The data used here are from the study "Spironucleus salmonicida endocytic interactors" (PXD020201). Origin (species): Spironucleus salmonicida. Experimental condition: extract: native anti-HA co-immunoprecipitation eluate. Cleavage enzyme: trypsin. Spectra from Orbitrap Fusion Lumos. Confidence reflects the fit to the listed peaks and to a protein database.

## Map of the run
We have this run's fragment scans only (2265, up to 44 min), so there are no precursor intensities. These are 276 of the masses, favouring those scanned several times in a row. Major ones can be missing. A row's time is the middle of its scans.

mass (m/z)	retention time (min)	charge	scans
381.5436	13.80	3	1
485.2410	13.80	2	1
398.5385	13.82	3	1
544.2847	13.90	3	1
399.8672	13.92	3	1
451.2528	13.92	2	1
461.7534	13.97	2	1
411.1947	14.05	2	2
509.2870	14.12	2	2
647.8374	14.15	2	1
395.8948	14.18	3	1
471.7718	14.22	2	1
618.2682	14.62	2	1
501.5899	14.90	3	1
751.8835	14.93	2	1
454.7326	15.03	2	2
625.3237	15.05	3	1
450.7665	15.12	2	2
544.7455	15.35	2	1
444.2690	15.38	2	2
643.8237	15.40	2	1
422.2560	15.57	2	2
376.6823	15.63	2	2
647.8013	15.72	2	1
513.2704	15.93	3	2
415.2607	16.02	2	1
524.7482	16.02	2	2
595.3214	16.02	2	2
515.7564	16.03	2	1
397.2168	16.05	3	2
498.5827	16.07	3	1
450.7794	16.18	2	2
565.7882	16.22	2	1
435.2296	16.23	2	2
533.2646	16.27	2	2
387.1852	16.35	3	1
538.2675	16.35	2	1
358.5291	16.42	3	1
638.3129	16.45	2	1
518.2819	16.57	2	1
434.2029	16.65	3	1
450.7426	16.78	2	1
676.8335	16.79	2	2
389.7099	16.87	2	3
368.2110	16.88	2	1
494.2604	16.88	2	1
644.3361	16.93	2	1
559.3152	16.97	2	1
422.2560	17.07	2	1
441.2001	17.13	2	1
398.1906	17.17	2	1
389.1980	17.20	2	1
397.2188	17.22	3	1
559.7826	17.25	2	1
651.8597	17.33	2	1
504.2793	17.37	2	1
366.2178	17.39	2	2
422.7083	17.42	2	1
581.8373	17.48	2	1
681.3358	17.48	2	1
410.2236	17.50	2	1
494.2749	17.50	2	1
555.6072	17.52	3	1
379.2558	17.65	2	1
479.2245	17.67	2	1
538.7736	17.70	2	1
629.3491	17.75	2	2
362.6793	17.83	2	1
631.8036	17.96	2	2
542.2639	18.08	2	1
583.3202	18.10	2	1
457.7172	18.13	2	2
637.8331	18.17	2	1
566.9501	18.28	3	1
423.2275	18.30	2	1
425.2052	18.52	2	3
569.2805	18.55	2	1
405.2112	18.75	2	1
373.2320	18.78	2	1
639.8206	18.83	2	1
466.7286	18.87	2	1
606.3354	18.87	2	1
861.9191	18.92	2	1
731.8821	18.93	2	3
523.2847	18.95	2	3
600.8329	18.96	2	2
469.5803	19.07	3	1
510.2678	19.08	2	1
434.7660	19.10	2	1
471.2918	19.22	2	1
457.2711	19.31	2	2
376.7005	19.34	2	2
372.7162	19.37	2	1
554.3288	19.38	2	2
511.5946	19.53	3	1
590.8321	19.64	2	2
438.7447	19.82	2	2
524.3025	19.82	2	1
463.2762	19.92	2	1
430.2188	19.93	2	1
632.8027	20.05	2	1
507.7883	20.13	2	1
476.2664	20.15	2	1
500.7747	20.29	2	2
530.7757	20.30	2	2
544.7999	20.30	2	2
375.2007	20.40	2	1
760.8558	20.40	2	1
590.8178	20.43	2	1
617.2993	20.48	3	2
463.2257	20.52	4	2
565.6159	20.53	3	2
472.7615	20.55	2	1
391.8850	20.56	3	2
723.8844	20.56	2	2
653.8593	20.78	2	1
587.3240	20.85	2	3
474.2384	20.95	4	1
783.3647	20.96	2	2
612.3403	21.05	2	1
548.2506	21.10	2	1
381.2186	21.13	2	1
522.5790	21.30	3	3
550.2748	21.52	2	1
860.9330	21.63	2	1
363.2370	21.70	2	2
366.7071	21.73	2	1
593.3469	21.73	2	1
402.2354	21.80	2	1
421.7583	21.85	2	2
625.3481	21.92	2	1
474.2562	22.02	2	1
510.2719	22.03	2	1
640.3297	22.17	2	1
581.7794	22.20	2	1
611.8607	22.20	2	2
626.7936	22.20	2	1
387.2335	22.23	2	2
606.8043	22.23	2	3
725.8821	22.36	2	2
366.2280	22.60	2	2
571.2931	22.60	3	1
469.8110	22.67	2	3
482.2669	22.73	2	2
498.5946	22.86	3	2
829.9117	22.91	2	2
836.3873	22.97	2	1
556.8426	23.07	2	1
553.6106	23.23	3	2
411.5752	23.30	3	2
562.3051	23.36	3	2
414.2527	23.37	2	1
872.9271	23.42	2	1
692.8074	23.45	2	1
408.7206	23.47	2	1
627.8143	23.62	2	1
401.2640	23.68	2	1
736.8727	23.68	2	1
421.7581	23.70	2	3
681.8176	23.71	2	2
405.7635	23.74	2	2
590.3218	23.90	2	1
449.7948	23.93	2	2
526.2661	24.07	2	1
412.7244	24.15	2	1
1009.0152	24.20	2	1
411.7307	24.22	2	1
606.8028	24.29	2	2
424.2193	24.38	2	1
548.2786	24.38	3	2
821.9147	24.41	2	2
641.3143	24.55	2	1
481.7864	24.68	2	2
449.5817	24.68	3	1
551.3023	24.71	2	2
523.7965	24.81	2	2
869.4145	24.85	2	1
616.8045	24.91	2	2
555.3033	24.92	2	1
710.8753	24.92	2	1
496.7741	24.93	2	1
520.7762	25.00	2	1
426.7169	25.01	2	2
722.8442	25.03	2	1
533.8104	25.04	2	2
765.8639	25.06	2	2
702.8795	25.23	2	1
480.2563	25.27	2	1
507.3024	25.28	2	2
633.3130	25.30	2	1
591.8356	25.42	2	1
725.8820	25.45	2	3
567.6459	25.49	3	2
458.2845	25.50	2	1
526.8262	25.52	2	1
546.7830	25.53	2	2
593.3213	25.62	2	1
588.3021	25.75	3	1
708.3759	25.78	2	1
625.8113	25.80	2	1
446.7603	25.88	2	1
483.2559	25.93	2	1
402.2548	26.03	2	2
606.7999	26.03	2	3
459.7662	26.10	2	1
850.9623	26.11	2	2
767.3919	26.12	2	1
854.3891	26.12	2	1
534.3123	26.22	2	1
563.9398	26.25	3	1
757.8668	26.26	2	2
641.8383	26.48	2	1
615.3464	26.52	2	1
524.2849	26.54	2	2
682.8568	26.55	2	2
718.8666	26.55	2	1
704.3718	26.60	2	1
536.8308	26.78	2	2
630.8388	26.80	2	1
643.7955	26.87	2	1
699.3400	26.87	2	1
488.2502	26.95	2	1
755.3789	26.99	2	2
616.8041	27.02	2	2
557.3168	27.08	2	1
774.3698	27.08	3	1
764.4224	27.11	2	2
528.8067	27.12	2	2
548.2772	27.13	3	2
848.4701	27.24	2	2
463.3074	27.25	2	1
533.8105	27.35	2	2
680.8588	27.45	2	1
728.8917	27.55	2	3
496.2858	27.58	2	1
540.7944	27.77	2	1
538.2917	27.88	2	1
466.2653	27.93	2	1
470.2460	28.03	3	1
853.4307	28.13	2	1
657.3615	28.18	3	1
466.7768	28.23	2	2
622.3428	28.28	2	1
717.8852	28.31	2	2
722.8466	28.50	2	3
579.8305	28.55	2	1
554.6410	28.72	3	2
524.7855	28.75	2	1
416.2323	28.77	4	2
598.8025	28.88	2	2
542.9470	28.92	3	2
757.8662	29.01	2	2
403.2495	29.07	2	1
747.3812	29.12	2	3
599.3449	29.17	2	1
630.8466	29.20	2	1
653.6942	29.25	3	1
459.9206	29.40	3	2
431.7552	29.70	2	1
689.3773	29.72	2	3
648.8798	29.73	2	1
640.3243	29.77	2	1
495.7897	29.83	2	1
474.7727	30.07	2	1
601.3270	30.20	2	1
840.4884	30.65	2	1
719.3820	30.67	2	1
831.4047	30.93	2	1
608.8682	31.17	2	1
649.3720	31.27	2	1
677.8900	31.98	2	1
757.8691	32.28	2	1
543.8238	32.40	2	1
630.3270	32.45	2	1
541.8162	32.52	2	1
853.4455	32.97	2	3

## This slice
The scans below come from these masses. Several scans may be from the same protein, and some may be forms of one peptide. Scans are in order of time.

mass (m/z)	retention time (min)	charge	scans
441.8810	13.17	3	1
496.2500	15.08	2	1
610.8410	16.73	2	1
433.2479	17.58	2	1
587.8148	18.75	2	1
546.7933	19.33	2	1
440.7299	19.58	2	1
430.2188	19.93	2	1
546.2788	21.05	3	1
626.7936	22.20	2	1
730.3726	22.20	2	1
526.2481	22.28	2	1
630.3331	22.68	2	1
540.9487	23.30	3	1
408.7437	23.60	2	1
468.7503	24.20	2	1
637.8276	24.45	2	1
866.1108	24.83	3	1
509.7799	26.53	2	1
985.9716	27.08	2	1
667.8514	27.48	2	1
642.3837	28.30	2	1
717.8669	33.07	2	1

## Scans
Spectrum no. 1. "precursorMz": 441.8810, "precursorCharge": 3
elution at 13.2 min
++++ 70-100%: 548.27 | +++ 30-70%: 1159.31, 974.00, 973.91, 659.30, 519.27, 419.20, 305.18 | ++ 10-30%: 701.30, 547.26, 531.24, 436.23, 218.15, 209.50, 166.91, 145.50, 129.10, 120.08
Peptide: FRDQTQQDSAK
How sure: 99%
Not ruled out: none
From: Dynein heavy chain (SS50377_14661, V6LX80)
Peak assignments:
548.27	y5
659.30	y6-NH3
419.20	b3
519.27	a4
305.18	y3
120.08	imm F
531.24	y5-NH3
547.26	b4
218.15	y2
129.10	y1-H2O

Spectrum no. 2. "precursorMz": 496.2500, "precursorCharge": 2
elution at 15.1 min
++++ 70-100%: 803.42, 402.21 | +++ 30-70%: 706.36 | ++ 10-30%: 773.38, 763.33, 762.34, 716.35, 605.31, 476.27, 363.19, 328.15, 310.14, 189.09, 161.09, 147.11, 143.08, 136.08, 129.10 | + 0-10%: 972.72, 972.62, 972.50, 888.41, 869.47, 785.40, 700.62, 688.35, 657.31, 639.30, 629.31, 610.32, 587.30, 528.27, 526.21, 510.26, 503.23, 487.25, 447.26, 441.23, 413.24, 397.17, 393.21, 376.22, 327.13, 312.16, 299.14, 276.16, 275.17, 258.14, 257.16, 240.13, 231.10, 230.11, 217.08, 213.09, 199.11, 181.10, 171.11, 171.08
Peptide: STPTEISEK
How sure: 99%
Not ruled out: none
From: Dynein heavy chain (SS50377_14661, V6LX80)
Peak assignments:
402.21	y7++
803.42	y7
706.36	y6
161.09	a2
189.09	b2
605.31	y5
363.19	y3
328.15	internal PTE
476.27	y4
147.11	y1
129.10	y1-H2O
716.35	b7
310.14	internal PTE-H2O
171.11	internal TP-CO
199.11	internal TP
487.25	precursor-H2O++
171.08	b2-H2O
258.14	a3
688.35	y6-H2O
181.10	internal TP-H2O
441.23	internal PTEI
231.10	internal TE
785.40	y7-H2O
276.16	y2
528.27	internal PTEIS
587.30	y5-H2O
393.21	y7-H2O++
629.31	b6
657.31	internal PTEISE
213.09	internal TE-H2O
Apparently also in the isolation window: TDYYATQK [z=2] - b2 217.08, y2 275.17, y3 376.22, y4 447.26, y5 610.32, y6 773.38, y7 888.41

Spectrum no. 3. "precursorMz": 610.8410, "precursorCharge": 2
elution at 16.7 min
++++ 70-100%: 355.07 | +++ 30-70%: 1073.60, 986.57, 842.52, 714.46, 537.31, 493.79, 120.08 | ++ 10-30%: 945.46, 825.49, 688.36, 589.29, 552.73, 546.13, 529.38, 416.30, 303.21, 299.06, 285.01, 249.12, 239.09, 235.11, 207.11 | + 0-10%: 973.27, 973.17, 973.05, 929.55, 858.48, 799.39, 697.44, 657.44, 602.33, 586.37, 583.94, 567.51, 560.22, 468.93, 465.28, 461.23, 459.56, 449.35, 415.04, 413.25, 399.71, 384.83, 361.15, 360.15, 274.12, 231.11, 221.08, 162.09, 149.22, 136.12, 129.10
Peptide: FSGSQGQIIRK
How sure: 99%
Not ruled out: none
From: Dynein heavy chain (SS50377_14661, V6LX80)
Peak assignments:
714.46	y6
986.57	y9
537.31	y10++
120.08	imm F
493.79	y9++
842.52	y7
1073.60	y10
207.11	a2
529.38	y4
303.21	y2
416.30	y3
235.11	b2
825.49	y7-NH3
274.12	b3-H2O
413.25	y7-NH3++
929.55	y8
360.15	internal SGSQ
465.28	y8++
602.33	precursor-NH3++
657.44	y5
697.44	y6-NH3
129.10	y1-H2O
361.15	b4-H2O

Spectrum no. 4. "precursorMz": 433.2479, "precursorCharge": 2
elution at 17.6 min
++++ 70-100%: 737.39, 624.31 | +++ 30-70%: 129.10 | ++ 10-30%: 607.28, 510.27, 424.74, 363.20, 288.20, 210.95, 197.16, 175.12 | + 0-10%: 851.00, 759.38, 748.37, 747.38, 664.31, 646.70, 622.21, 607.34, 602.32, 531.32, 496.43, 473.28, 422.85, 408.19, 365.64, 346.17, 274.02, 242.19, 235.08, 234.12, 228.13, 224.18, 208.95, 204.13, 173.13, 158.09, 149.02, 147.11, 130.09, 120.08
Peptide: KLNFSTR
How sure: 99%
Not ruled out: none
From: Dynein heavy chain (SS50377_14661, V6LX80)
Peak assignments:
624.31	y5
737.39	y6
510.27	y4
175.12	y1
424.74	precursor-NH3++
363.20	y3
607.28	y5-NH3
120.08	imm F
242.19	b2
224.18	b2-H2O
228.13	internal LN
158.09	y1-NH3
346.17	y3-NH3

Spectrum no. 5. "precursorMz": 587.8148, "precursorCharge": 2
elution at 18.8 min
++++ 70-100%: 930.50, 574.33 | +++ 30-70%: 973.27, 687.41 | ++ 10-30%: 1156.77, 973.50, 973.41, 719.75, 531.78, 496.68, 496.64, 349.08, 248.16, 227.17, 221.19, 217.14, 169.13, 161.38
Peptide: LMDQIEAAKR
How sure: 80%
Not ruled out: none
From: Dynein heavy chain (SS50377_14661, V6LX80), if the peptide is right
Peak assignments:
930.50	y8
574.33	y5
687.41	y6
217.14	a2

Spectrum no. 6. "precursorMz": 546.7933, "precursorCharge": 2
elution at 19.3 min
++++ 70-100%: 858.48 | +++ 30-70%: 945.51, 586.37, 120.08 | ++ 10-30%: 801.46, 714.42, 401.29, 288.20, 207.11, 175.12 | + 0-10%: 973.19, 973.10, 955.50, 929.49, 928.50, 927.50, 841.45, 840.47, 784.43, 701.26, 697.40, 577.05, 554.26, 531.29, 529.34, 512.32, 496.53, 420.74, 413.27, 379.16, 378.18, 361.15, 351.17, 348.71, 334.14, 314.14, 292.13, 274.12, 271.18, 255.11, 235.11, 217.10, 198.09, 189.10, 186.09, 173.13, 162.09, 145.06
Against scan 3, this peptide measures about 128.10 Da lighter. Recurring here: scan 3's b2. Shifted by that mass: scan 3's y2 to 175.12 (y1 here), y3 to 288.20 (y2 here), y4 to 401.29 (y3 here), y5 to 529.34 (y4 here), y6 to 586.37 (y5 here).
Peptide: FSGSQGQIIR
How sure: 99%
Not ruled out: none
From: Dynein heavy chain (SS50377_14661, V6LX80)
Peak assignments:
858.48	y8
945.51	y9
586.37	y5
120.08	imm F
714.42	y6
207.11	a2
801.46	y7
288.20	y2
401.29	y3
175.12	y1
235.11	b2
697.40	y6-NH3
274.12	b3-H2O
928.50	y9-H2O isotope
927.50	y9-H2O
529.34	y4
841.45	y8-NH3
217.10	b2-H2O
784.43	y7-NH3
840.47	y8-H2O
186.09	internal QG
271.18	y2-NH3
292.13	b3
420.74	y8-H2O++
379.16	b4
351.17	a4
512.32	y4-NH3
314.14	internal QGQ
145.06	internal SG
361.15	b4-H2O

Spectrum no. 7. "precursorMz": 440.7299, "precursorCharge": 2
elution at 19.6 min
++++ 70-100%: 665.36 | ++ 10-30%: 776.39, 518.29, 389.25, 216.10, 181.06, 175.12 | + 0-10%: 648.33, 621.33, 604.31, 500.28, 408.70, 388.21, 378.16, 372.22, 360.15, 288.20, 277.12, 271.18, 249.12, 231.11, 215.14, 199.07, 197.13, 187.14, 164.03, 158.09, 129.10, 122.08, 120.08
Peptide: SQFETLR
How sure: 99%
Not ruled out: none
From: Dynein heavy chain (SS50377_14661, V6LX80)
Peak assignments:
665.36	y5
518.29	y4
776.39	y6-NH3
216.10	b2
389.25	y3
175.12	y1
388.21	y6-H2O++
120.08	imm F
288.20	y2
199.07	b2-NH3
500.28	y4-H2O
277.12	internal FE
372.22	y3-NH3
249.12	internal FE-CO
215.14	internal TL
648.33	y5-NH3
378.16	internal FET
158.09	y1-NH3
187.14	internal TL-CO
271.18	y2-NH3
360.15	internal FET-H2O
197.13	internal TL-H2O

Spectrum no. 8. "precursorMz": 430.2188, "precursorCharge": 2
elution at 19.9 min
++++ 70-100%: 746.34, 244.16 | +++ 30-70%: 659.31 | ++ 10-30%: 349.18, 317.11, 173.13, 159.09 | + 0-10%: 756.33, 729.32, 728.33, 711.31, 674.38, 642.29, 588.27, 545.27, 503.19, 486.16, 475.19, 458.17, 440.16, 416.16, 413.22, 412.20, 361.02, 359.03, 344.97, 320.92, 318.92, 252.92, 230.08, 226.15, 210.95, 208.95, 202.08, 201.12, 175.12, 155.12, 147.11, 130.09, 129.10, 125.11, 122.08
Peptide: LSNDWPK
How sure: 99%
Not ruled out: none
From: Dynein heavy chain (SS50377_14661, V6LX80)
Peak assignments:
746.34	y6
244.16	y2
659.31	y5
317.11	internal SND
173.13	a2
159.09	imm W
226.15	y2-H2O
129.10	y1-H2O
545.27	y4
728.33	y6-H2O
147.11	y1
642.29	y5-NH3
201.12	b2
503.19	internal SNDW
416.16	internal NDW
729.32	y6-NH3
202.08	internal SN
230.08	internal ND
130.09	y1-NH3
413.22	y3-NH3

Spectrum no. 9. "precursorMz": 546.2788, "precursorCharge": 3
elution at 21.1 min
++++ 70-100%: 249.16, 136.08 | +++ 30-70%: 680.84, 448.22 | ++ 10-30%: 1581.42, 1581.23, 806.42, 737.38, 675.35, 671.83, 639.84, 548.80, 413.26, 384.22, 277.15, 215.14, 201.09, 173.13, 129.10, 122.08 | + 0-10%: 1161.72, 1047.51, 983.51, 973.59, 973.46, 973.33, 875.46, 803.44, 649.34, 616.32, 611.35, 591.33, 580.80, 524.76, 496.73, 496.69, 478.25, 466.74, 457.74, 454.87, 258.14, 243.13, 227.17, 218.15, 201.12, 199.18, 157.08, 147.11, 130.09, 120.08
Peptide: YLEAIDEKVQPM(+15.99)GK
How sure: 99%
Not ruled out: none
From: Dynein heavy chain (SS50377_14661, V6LX80)
Peak assignments:
249.16	a2
136.08	imm Y
448.22	y4
680.84	y12++
129.10	y1-H2O
384.22	y4-CH4SO
671.83	y12-H2O++
548.80	y10-CH4SO++
675.35	y6
215.14	internal LE-CO
277.15	b2
201.09	internal EA
737.38	y13++
803.44	y7
130.09	y1-NH3
983.51	y9-CH4SO
616.32	y11++
580.80	y10++
1047.51	y9
611.35	y6-CH4SO
147.11	y1
243.13	internal LE
457.74	y8-H2O++
466.74	y8++
258.14	internal EK

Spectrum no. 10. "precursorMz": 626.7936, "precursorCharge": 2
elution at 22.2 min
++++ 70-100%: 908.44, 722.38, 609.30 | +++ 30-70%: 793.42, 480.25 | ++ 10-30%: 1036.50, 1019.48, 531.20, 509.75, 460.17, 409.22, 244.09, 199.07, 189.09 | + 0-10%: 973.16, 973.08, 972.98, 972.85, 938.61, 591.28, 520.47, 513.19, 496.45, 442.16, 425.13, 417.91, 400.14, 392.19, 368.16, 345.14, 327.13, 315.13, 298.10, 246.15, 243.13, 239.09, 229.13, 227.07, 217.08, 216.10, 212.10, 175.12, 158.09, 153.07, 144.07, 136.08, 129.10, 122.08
Peptide: DTQDAIEAYAR
How sure: 99%
Not ruled out: none
From: Dynein heavy chain (SS50377_14661, V6LX80)
Peak assignments:
908.44	y8
609.30	y5
722.38	y6
793.42	y7
480.25	y4
509.75	y9-H2O++
1036.50	y9
199.07	b2-H2O
1019.48	y9-NH3
531.20	b5
189.09	a2
460.17	b4
244.09	internal QD
409.22	y3
217.08	b2
315.13	internal QDA
175.12	y1
442.16	b4-H2O
136.08	imm Y
327.13	b3-H2O
513.19	b5-H2O
216.10	internal QD-CO
246.15	y2
591.28	y5-H2O
229.13	y2-NH3
345.14	b3
392.19	y3-NH3
243.13	internal IE
158.09	y1-NH3

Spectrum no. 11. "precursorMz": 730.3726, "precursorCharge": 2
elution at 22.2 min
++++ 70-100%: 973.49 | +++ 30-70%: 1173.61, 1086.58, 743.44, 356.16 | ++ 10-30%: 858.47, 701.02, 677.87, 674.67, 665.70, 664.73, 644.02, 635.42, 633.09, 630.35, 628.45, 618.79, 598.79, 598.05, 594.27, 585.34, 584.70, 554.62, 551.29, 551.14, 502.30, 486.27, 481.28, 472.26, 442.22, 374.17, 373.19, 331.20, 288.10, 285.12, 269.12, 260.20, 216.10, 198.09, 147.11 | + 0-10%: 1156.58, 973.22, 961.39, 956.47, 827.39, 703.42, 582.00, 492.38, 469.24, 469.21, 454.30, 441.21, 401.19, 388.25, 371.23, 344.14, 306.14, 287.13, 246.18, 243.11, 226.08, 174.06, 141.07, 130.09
Peptide: ASQSIDDLQNQIK
How sure: 99%
Not ruled out: none
From: Dynein heavy chain (SS50377_14661, V6LX80)
Peak assignments:
973.49	y8
1173.61	y10
1086.58	y9
743.44	y6
356.16	b4-H2O
858.47	y7
502.30	y4
374.17	b4
216.10	internal SQ
630.35	y5
260.20	y2
147.11	y1
269.12	b3-H2O
198.09	internal SQ-H2O
1156.58	y10-NH3
956.47	y8-NH3
141.07	b2-H2O
388.25	y3
130.09	y1-NH3
243.11	internal QN
469.24	b5-H2O
344.14	internal IDD
371.23	y3-NH3
287.13	b3

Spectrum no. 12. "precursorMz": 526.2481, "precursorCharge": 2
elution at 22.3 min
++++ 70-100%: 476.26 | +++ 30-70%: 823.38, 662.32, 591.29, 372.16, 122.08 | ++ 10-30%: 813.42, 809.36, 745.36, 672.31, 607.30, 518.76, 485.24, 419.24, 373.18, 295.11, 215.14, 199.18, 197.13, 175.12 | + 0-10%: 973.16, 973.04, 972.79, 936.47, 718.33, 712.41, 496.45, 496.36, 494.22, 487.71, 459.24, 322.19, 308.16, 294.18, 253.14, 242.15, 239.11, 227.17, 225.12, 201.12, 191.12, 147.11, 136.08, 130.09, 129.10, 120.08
Peptide: ELM(+15.99)ADGPFR
How sure: 99%
Not ruled out: none
From: Dynein heavy chain (SS50377_14661, V6LX80)
Peak assignments:
476.26	y4
662.32	y6
372.16	b3-H2O
591.29	y5
745.36	y7-CH4SO
175.12	y1
809.36	y7
215.14	a2
419.24	y3
120.08	imm F
459.24	y4-NH3
225.12	b2-H2O
322.19	y2

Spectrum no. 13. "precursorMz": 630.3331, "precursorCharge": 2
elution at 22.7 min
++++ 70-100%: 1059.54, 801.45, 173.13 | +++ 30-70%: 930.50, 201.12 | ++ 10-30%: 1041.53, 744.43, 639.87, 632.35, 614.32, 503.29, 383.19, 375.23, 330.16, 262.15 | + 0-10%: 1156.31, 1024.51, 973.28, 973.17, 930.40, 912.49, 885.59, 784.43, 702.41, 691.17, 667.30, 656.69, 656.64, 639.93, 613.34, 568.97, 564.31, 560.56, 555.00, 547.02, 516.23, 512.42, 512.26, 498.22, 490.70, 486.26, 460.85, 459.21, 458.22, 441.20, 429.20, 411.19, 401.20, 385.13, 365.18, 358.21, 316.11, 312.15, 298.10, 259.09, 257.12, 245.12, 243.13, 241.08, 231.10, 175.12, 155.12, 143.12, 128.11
Peptide: SIEEGIQQISR
How sure: 99%
Not ruled out: none
From: Dynein heavy chain (SS50377_14661, V6LX80)
Peak assignments:
1059.54	y9
173.13	a2
801.45	y7
930.50	y8
201.12	b2
503.29	y4
262.15	y2
744.43	y6
375.23	y3
1041.53	y9-H2O
330.16	b3
614.32	y5-NH3
259.09	internal EE
241.08	internal EE-H2O
175.12	y1
316.11	internal EEG
498.22	b5-H2O
912.49	y8-H2O
516.23	b5
312.15	b3-H2O
613.34	y5-H2O
257.12	internal QQ
231.10	internal EE-CO
784.43	y7-NH3
486.26	y4-NH3
298.10	internal EEG-H2O
243.13	internal IE
459.21	b4
441.20	b4-H2O
429.20	internal IEEG
245.12	y2-NH3
358.21	y3-NH3

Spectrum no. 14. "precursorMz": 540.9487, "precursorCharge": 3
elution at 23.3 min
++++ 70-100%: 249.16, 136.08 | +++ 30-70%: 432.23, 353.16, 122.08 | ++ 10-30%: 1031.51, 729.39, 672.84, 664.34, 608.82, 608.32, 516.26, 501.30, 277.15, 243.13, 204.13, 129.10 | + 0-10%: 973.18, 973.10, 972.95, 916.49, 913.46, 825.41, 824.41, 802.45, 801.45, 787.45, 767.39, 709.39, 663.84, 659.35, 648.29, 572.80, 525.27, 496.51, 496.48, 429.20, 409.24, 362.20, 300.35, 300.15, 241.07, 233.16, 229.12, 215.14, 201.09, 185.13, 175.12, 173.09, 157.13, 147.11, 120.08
Against scan 9, the neutral mass is about 15.99 Da lighter. Shared peaks include scan 9's b2 and y1. Moved by the same mass, divided by the ion's charge: that scan's y4 to 432.23, y6 to 659.35, y7 to 787.45, y9 to 1031.51, y10++ to 572.80.
Peptide: YLEAIDEKVQPMGK
How sure: 99%
Not ruled out: none
From: Dynein heavy chain (SS50377_14661, V6LX80)
Peak assignments:
136.08	imm Y
249.16	a2
432.23	y4
672.84	y12++
1031.51	y9
204.13	y2
277.15	b2
129.10	y1-H2O
243.13	internal LE
516.26	y9++
608.32	y11++
729.39	y13++
157.13	internal AI-CO
572.80	y10++
659.35	y6
663.84	y12-H2O++
229.12	internal ID
215.14	internal LE-CO
787.45	y7
916.49	y8
300.15	internal AID
173.09	internal EA-CO
185.13	internal AI
201.09	internal EA
147.11	y1
429.20	internal EAID

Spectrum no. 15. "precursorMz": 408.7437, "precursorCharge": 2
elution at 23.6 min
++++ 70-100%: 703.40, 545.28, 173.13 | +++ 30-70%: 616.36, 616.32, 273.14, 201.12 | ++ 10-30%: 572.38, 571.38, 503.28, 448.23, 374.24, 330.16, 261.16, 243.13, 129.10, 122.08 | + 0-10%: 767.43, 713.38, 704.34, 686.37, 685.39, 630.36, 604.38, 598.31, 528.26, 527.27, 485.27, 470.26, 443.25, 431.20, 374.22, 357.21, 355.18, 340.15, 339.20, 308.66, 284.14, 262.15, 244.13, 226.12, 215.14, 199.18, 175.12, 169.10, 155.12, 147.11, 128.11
Peptide: LSLELNK
How sure: 99%
Not ruled out: none
From: Dynein heavy chain (SS50377_14661, V6LX80)
Peak assignments:
173.13	a2
703.40	y6
201.12	b2
616.36	y5
374.24	y3
261.16	y2
503.28	y4
330.16	internal SLE
243.13	internal LE
129.10	y1-H2O
485.27	y4-H2O
244.13	y2-NH3
215.14	internal LE-CO
685.39	y6-H2O
443.25	b4
686.37	y6-NH3
147.11	y1
357.21	y3-NH3
470.26	internal LELN

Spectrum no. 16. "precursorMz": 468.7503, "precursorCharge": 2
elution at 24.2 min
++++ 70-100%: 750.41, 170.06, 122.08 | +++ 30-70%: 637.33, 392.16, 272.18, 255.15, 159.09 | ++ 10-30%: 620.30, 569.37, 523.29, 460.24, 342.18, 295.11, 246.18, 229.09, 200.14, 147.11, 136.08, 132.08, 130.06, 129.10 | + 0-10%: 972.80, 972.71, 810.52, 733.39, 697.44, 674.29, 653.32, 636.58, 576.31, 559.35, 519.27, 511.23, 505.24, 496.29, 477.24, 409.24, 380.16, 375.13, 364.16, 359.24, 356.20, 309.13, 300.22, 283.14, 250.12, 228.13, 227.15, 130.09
Peptide: WLNNYVK
How sure: 99%
Not ruled out: none
From: Dynein heavy chain (SS50377_14661, V6LX80)
Peak assignments:
750.41	y6
159.09	imm W
637.33	y5
392.16	internal NNY
272.18	a2
460.24	precursor-NH3++
229.09	internal NN
147.11	y1
129.10	y1-H2O
136.08	imm Y
523.29	y4
246.18	y2
342.18	internal LNN
620.30	y5-NH3
505.24	internal LNNY
409.24	y3
511.23	b4-NH3
674.29	b5-NH3
228.13	internal LN
130.09	y1-NH3
733.39	y6-NH3

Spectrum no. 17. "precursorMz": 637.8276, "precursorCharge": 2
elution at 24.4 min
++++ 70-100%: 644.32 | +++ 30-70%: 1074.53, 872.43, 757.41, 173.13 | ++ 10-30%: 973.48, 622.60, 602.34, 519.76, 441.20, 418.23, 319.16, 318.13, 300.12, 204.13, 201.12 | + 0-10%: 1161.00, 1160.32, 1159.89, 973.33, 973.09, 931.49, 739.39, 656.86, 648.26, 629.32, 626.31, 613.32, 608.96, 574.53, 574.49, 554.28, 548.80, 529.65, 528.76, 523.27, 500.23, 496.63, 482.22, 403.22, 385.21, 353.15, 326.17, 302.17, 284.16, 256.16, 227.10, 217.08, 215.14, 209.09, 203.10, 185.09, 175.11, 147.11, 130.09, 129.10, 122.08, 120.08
Peptide: SLTTDLPEVDGK
How sure: 99%
Not ruled out: none
From: Dynein heavy chain (SS50377_14661, V6LX80)
Peak assignments:
644.32	y6
173.13	a2
1074.53	y10
872.43	y8
757.41	y7
973.48	y9
201.12	b2
441.20	internal PEVD
204.13	y2
418.23	y4
319.16	y3
318.13	internal TTD
300.12	internal TTD-H2O
185.09	internal TT-H2O
326.17	internal DLP
385.21	b4-H2O
227.10	internal PE
500.23	b5-H2O
626.31	y6-H2O
302.17	b3
175.11	internal TT-CO
528.76	y10-H2O++
613.32	b6-H2O
215.14	internal LT
739.39	y7-H2O
403.22	b4
284.16	b3-H2O
203.10	internal TT
129.10	y1-H2O
147.11	y1
209.09	internal PE-H2O
217.08	internal TD
130.09	y1-NH3

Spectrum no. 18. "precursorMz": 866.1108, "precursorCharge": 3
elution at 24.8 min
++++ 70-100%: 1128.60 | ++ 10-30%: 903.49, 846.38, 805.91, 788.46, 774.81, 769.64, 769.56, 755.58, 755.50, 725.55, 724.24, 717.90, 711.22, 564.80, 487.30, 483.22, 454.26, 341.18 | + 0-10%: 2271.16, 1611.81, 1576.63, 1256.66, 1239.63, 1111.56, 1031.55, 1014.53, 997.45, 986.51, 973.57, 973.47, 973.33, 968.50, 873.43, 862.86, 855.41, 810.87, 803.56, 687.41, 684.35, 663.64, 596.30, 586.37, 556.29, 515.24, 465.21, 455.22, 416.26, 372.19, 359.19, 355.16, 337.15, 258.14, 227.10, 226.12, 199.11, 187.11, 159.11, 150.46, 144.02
Peptide: SVATISGQELPEQQPQDTTVALQR
How sure: 99%
Not ruled out: none
From: Dynein heavy chain (SS50377_14661, V6LX80)
Peak assignments:
1128.60	y10
564.80	y10++
903.49	y8
483.22	internal PEQQ
788.46	y7
487.30	y4
805.91	y14++
454.26	b5-H2O
341.18	b4-H2O
968.50	b10-H2O
355.16	internal PEQ
586.37	y5
873.43	b9
687.41	y6
1256.66	y11
187.11	b2
855.41	b9-H2O
226.12	internal QP
1031.55	y9
986.51	b10
159.11	a2
416.26	y3
1014.53	y9-NH3
1239.63	y11-NH3
1111.56	y10-NH3
227.10	internal PE
684.35	y12-NH3++
258.14	b3
556.29	y10-NH3++
337.15	internal PEQ-H2O
359.19	b4
199.11	internal PE-CO

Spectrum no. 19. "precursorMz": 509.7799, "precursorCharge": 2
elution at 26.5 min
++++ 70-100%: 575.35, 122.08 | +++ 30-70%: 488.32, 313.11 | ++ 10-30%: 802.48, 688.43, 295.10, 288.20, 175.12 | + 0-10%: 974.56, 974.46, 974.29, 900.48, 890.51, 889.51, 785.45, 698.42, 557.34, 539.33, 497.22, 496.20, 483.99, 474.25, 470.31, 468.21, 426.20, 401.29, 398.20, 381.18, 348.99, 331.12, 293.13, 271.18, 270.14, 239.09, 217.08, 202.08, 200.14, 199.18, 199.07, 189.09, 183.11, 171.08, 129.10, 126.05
Peptide: ESNLSSLLR
How sure: 99%
Not ruled out: none
From: Dynein heavy chain (SS50377_14661, V6LX80)
Peak assignments:
575.35	y5
488.32	y4
313.11	b3-H2O
802.48	y7
688.43	y6
175.12	y1
288.20	y2
401.29	y3
271.18	y2-NH3
199.07	b2-H2O
557.34	y5-H2O
189.09	a2
331.12	b3
426.20	b4-H2O
217.08	b2
202.08	internal SN
890.51	y8 isotope
889.51	y8
785.45	y7-NH3
470.31	y4-H2O

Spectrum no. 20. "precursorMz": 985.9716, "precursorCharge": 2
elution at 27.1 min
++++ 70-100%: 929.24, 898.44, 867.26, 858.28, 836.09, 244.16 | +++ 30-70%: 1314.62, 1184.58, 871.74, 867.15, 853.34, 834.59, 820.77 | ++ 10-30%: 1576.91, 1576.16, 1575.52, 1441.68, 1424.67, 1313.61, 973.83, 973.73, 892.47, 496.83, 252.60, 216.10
Peptide: SQSNIQEYESGDYLLPK
How sure: 90%
Not ruled out: none
From: Dynein heavy chain (SS50377_14661, V6LX80)
Peak assignments:
244.16	y2
1184.58	y10
892.47	y8
1313.61	y11
1441.68	y12
216.10	b2

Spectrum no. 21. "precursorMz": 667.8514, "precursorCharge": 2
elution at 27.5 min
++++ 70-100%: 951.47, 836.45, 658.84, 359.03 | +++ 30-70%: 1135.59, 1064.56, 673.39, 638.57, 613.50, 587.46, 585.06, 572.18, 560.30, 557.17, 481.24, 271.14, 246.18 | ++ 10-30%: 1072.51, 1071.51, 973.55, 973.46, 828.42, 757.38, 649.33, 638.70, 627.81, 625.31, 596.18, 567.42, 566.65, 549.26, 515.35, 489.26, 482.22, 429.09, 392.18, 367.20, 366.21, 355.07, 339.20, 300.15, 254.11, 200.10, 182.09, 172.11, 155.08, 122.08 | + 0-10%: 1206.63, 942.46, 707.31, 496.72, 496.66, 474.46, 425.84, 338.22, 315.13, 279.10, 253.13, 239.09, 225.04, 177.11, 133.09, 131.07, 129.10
Peptide: QAALDYLANEVK
How sure: 99%
Not ruled out: none
From: Dynein heavy chain (SS50377_14661, V6LX80)
Peak assignments:
951.47	y8
658.84	precursor-H2O++
836.45	y7
1135.59	y10
673.39	y6
560.30	y5
1064.56	y9
271.14	b3
481.24	b5-H2O
246.18	y2
482.22	b5-NH3
200.10	b2
182.09	b2-H2O
489.26	y4
172.11	a2
1072.51	b10-H2O isotope
300.15	internal ALD
366.21	b4-H2O
828.42	b8-H2O
392.18	internal LDY
1071.51	b10-H2O
757.38	b7-H2O
367.20	b4-NH3
254.11	b3-NH3
1206.63	y11
253.13	b3-H2O
315.13	internal ANE
942.46	b9-H2O
129.10	y1-H2O
279.10	internal DY

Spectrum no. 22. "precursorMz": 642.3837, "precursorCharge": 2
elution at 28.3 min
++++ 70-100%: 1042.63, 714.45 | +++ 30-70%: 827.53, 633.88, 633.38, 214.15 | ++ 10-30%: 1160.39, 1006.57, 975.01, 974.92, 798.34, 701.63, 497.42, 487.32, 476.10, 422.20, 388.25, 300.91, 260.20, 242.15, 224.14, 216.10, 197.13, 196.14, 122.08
Peptide: QLSQINLVQLK
How sure: 90%
Not ruled out: none
From: Dynein heavy chain (SS50377_14661, V6LX80)
Peak assignments:
714.45	y6
1042.63	y9
827.53	y7
214.15	a2
633.88	precursor-H2O++ isotope
633.38	precursor-H2O++
388.25	y3
1006.57	b9-H2O
242.15	b2
487.32	y4
216.10	internal SQ
224.14	b2-H2O
260.20	y2

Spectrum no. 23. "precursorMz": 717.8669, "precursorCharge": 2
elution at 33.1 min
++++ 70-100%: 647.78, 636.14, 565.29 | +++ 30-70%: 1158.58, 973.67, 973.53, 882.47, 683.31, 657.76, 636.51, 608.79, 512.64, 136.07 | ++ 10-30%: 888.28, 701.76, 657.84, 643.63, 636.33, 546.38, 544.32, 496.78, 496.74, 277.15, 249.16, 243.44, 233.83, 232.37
Peptide: YIEFFVAPYASK
How sure: 90%
Not ruled out: none
From: Dynein heavy chain (SS50377_14661, V6LX80)
Peak assignments:
565.29	y5
136.07	imm Y
1158.58	y10
882.47	y8
249.16	a2
636.33	y6
277.15	b2

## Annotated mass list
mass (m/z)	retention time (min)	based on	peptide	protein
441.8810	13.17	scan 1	FRDQTQQDSAK	Dynein heavy chain (V6LX80)
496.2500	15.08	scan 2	STPTEISEK	Dynein heavy chain (V6LX80)
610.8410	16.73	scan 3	FSGSQGQIIRK	Dynein heavy chain (V6LX80)
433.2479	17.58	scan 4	KLNFSTR	Dynein heavy chain (V6LX80)
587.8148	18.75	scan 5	LMDQIEAAKR (uncertain)	Dynein heavy chain (V6LX80), if the peptide is right
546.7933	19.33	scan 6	FSGSQGQIIR	Dynein heavy chain (V6LX80)
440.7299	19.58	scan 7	SQFETLR	Dynein heavy chain (V6LX80)
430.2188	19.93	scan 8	LSNDWPK	Dynein heavy chain (V6LX80)
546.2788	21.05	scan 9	YLEAIDEKVQPM(+15.99)GK	Dynein heavy chain (V6LX80)
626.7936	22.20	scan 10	DTQDAIEAYAR	Dynein heavy chain (V6LX80)
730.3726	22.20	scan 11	ASQSIDDLQNQIK	Dynein heavy chain (V6LX80)
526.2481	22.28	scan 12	ELM(+15.99)ADGPFR	Dynein heavy chain (V6LX80)
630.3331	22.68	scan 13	SIEEGIQQISR	Dynein heavy chain (V6LX80)
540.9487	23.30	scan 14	YLEAIDEKVQPMGK	Dynein heavy chain (V6LX80)
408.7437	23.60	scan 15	LSLELNK	Dynein heavy chain (V6LX80)
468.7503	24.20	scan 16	WLNNYVK	Dynein heavy chain (V6LX80)
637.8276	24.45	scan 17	SLTTDLPEVDGK	Dynein heavy chain (V6LX80)
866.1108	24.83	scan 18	SVATISGQELPEQQPQDTTVALQR	Dynein heavy chain (V6LX80)
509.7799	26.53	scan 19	ESNLSSLLR	Dynein heavy chain (V6LX80)
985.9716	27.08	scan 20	SQSNIQEYESGDYLLPK	Dynein heavy chain (V6LX80)
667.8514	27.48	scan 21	QAALDYLANEVK	Dynein heavy chain (V6LX80)
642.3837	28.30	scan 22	QLSQINLVQLK	Dynein heavy chain (V6LX80)
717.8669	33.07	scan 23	YIEFFVAPYASK	Dynein heavy chain (V6LX80)

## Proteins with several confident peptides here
- Scans 1, 2, 3, 4, 6, 7, 8, 9, 10, 11, 12, 13, 14, 15, 16, 17, 18, 19, 20, 21, 22 and 23: 21 peptides of Dynein heavy chain (SS50377_14661, V6LX80). These scans cover residues 11-34, 114-120, 326-334, 470-497, 604-610, 674-685, 699-709, 728-739, 905-915, 1026-1032, 1188-1194, 1297-1309, 1317-1330, 1363-1373, 1378-1388, 1399-1407, 1511-1517, 1635-1646 and 2004-2012 of its 5071 residues. Scan 5 may belong here too.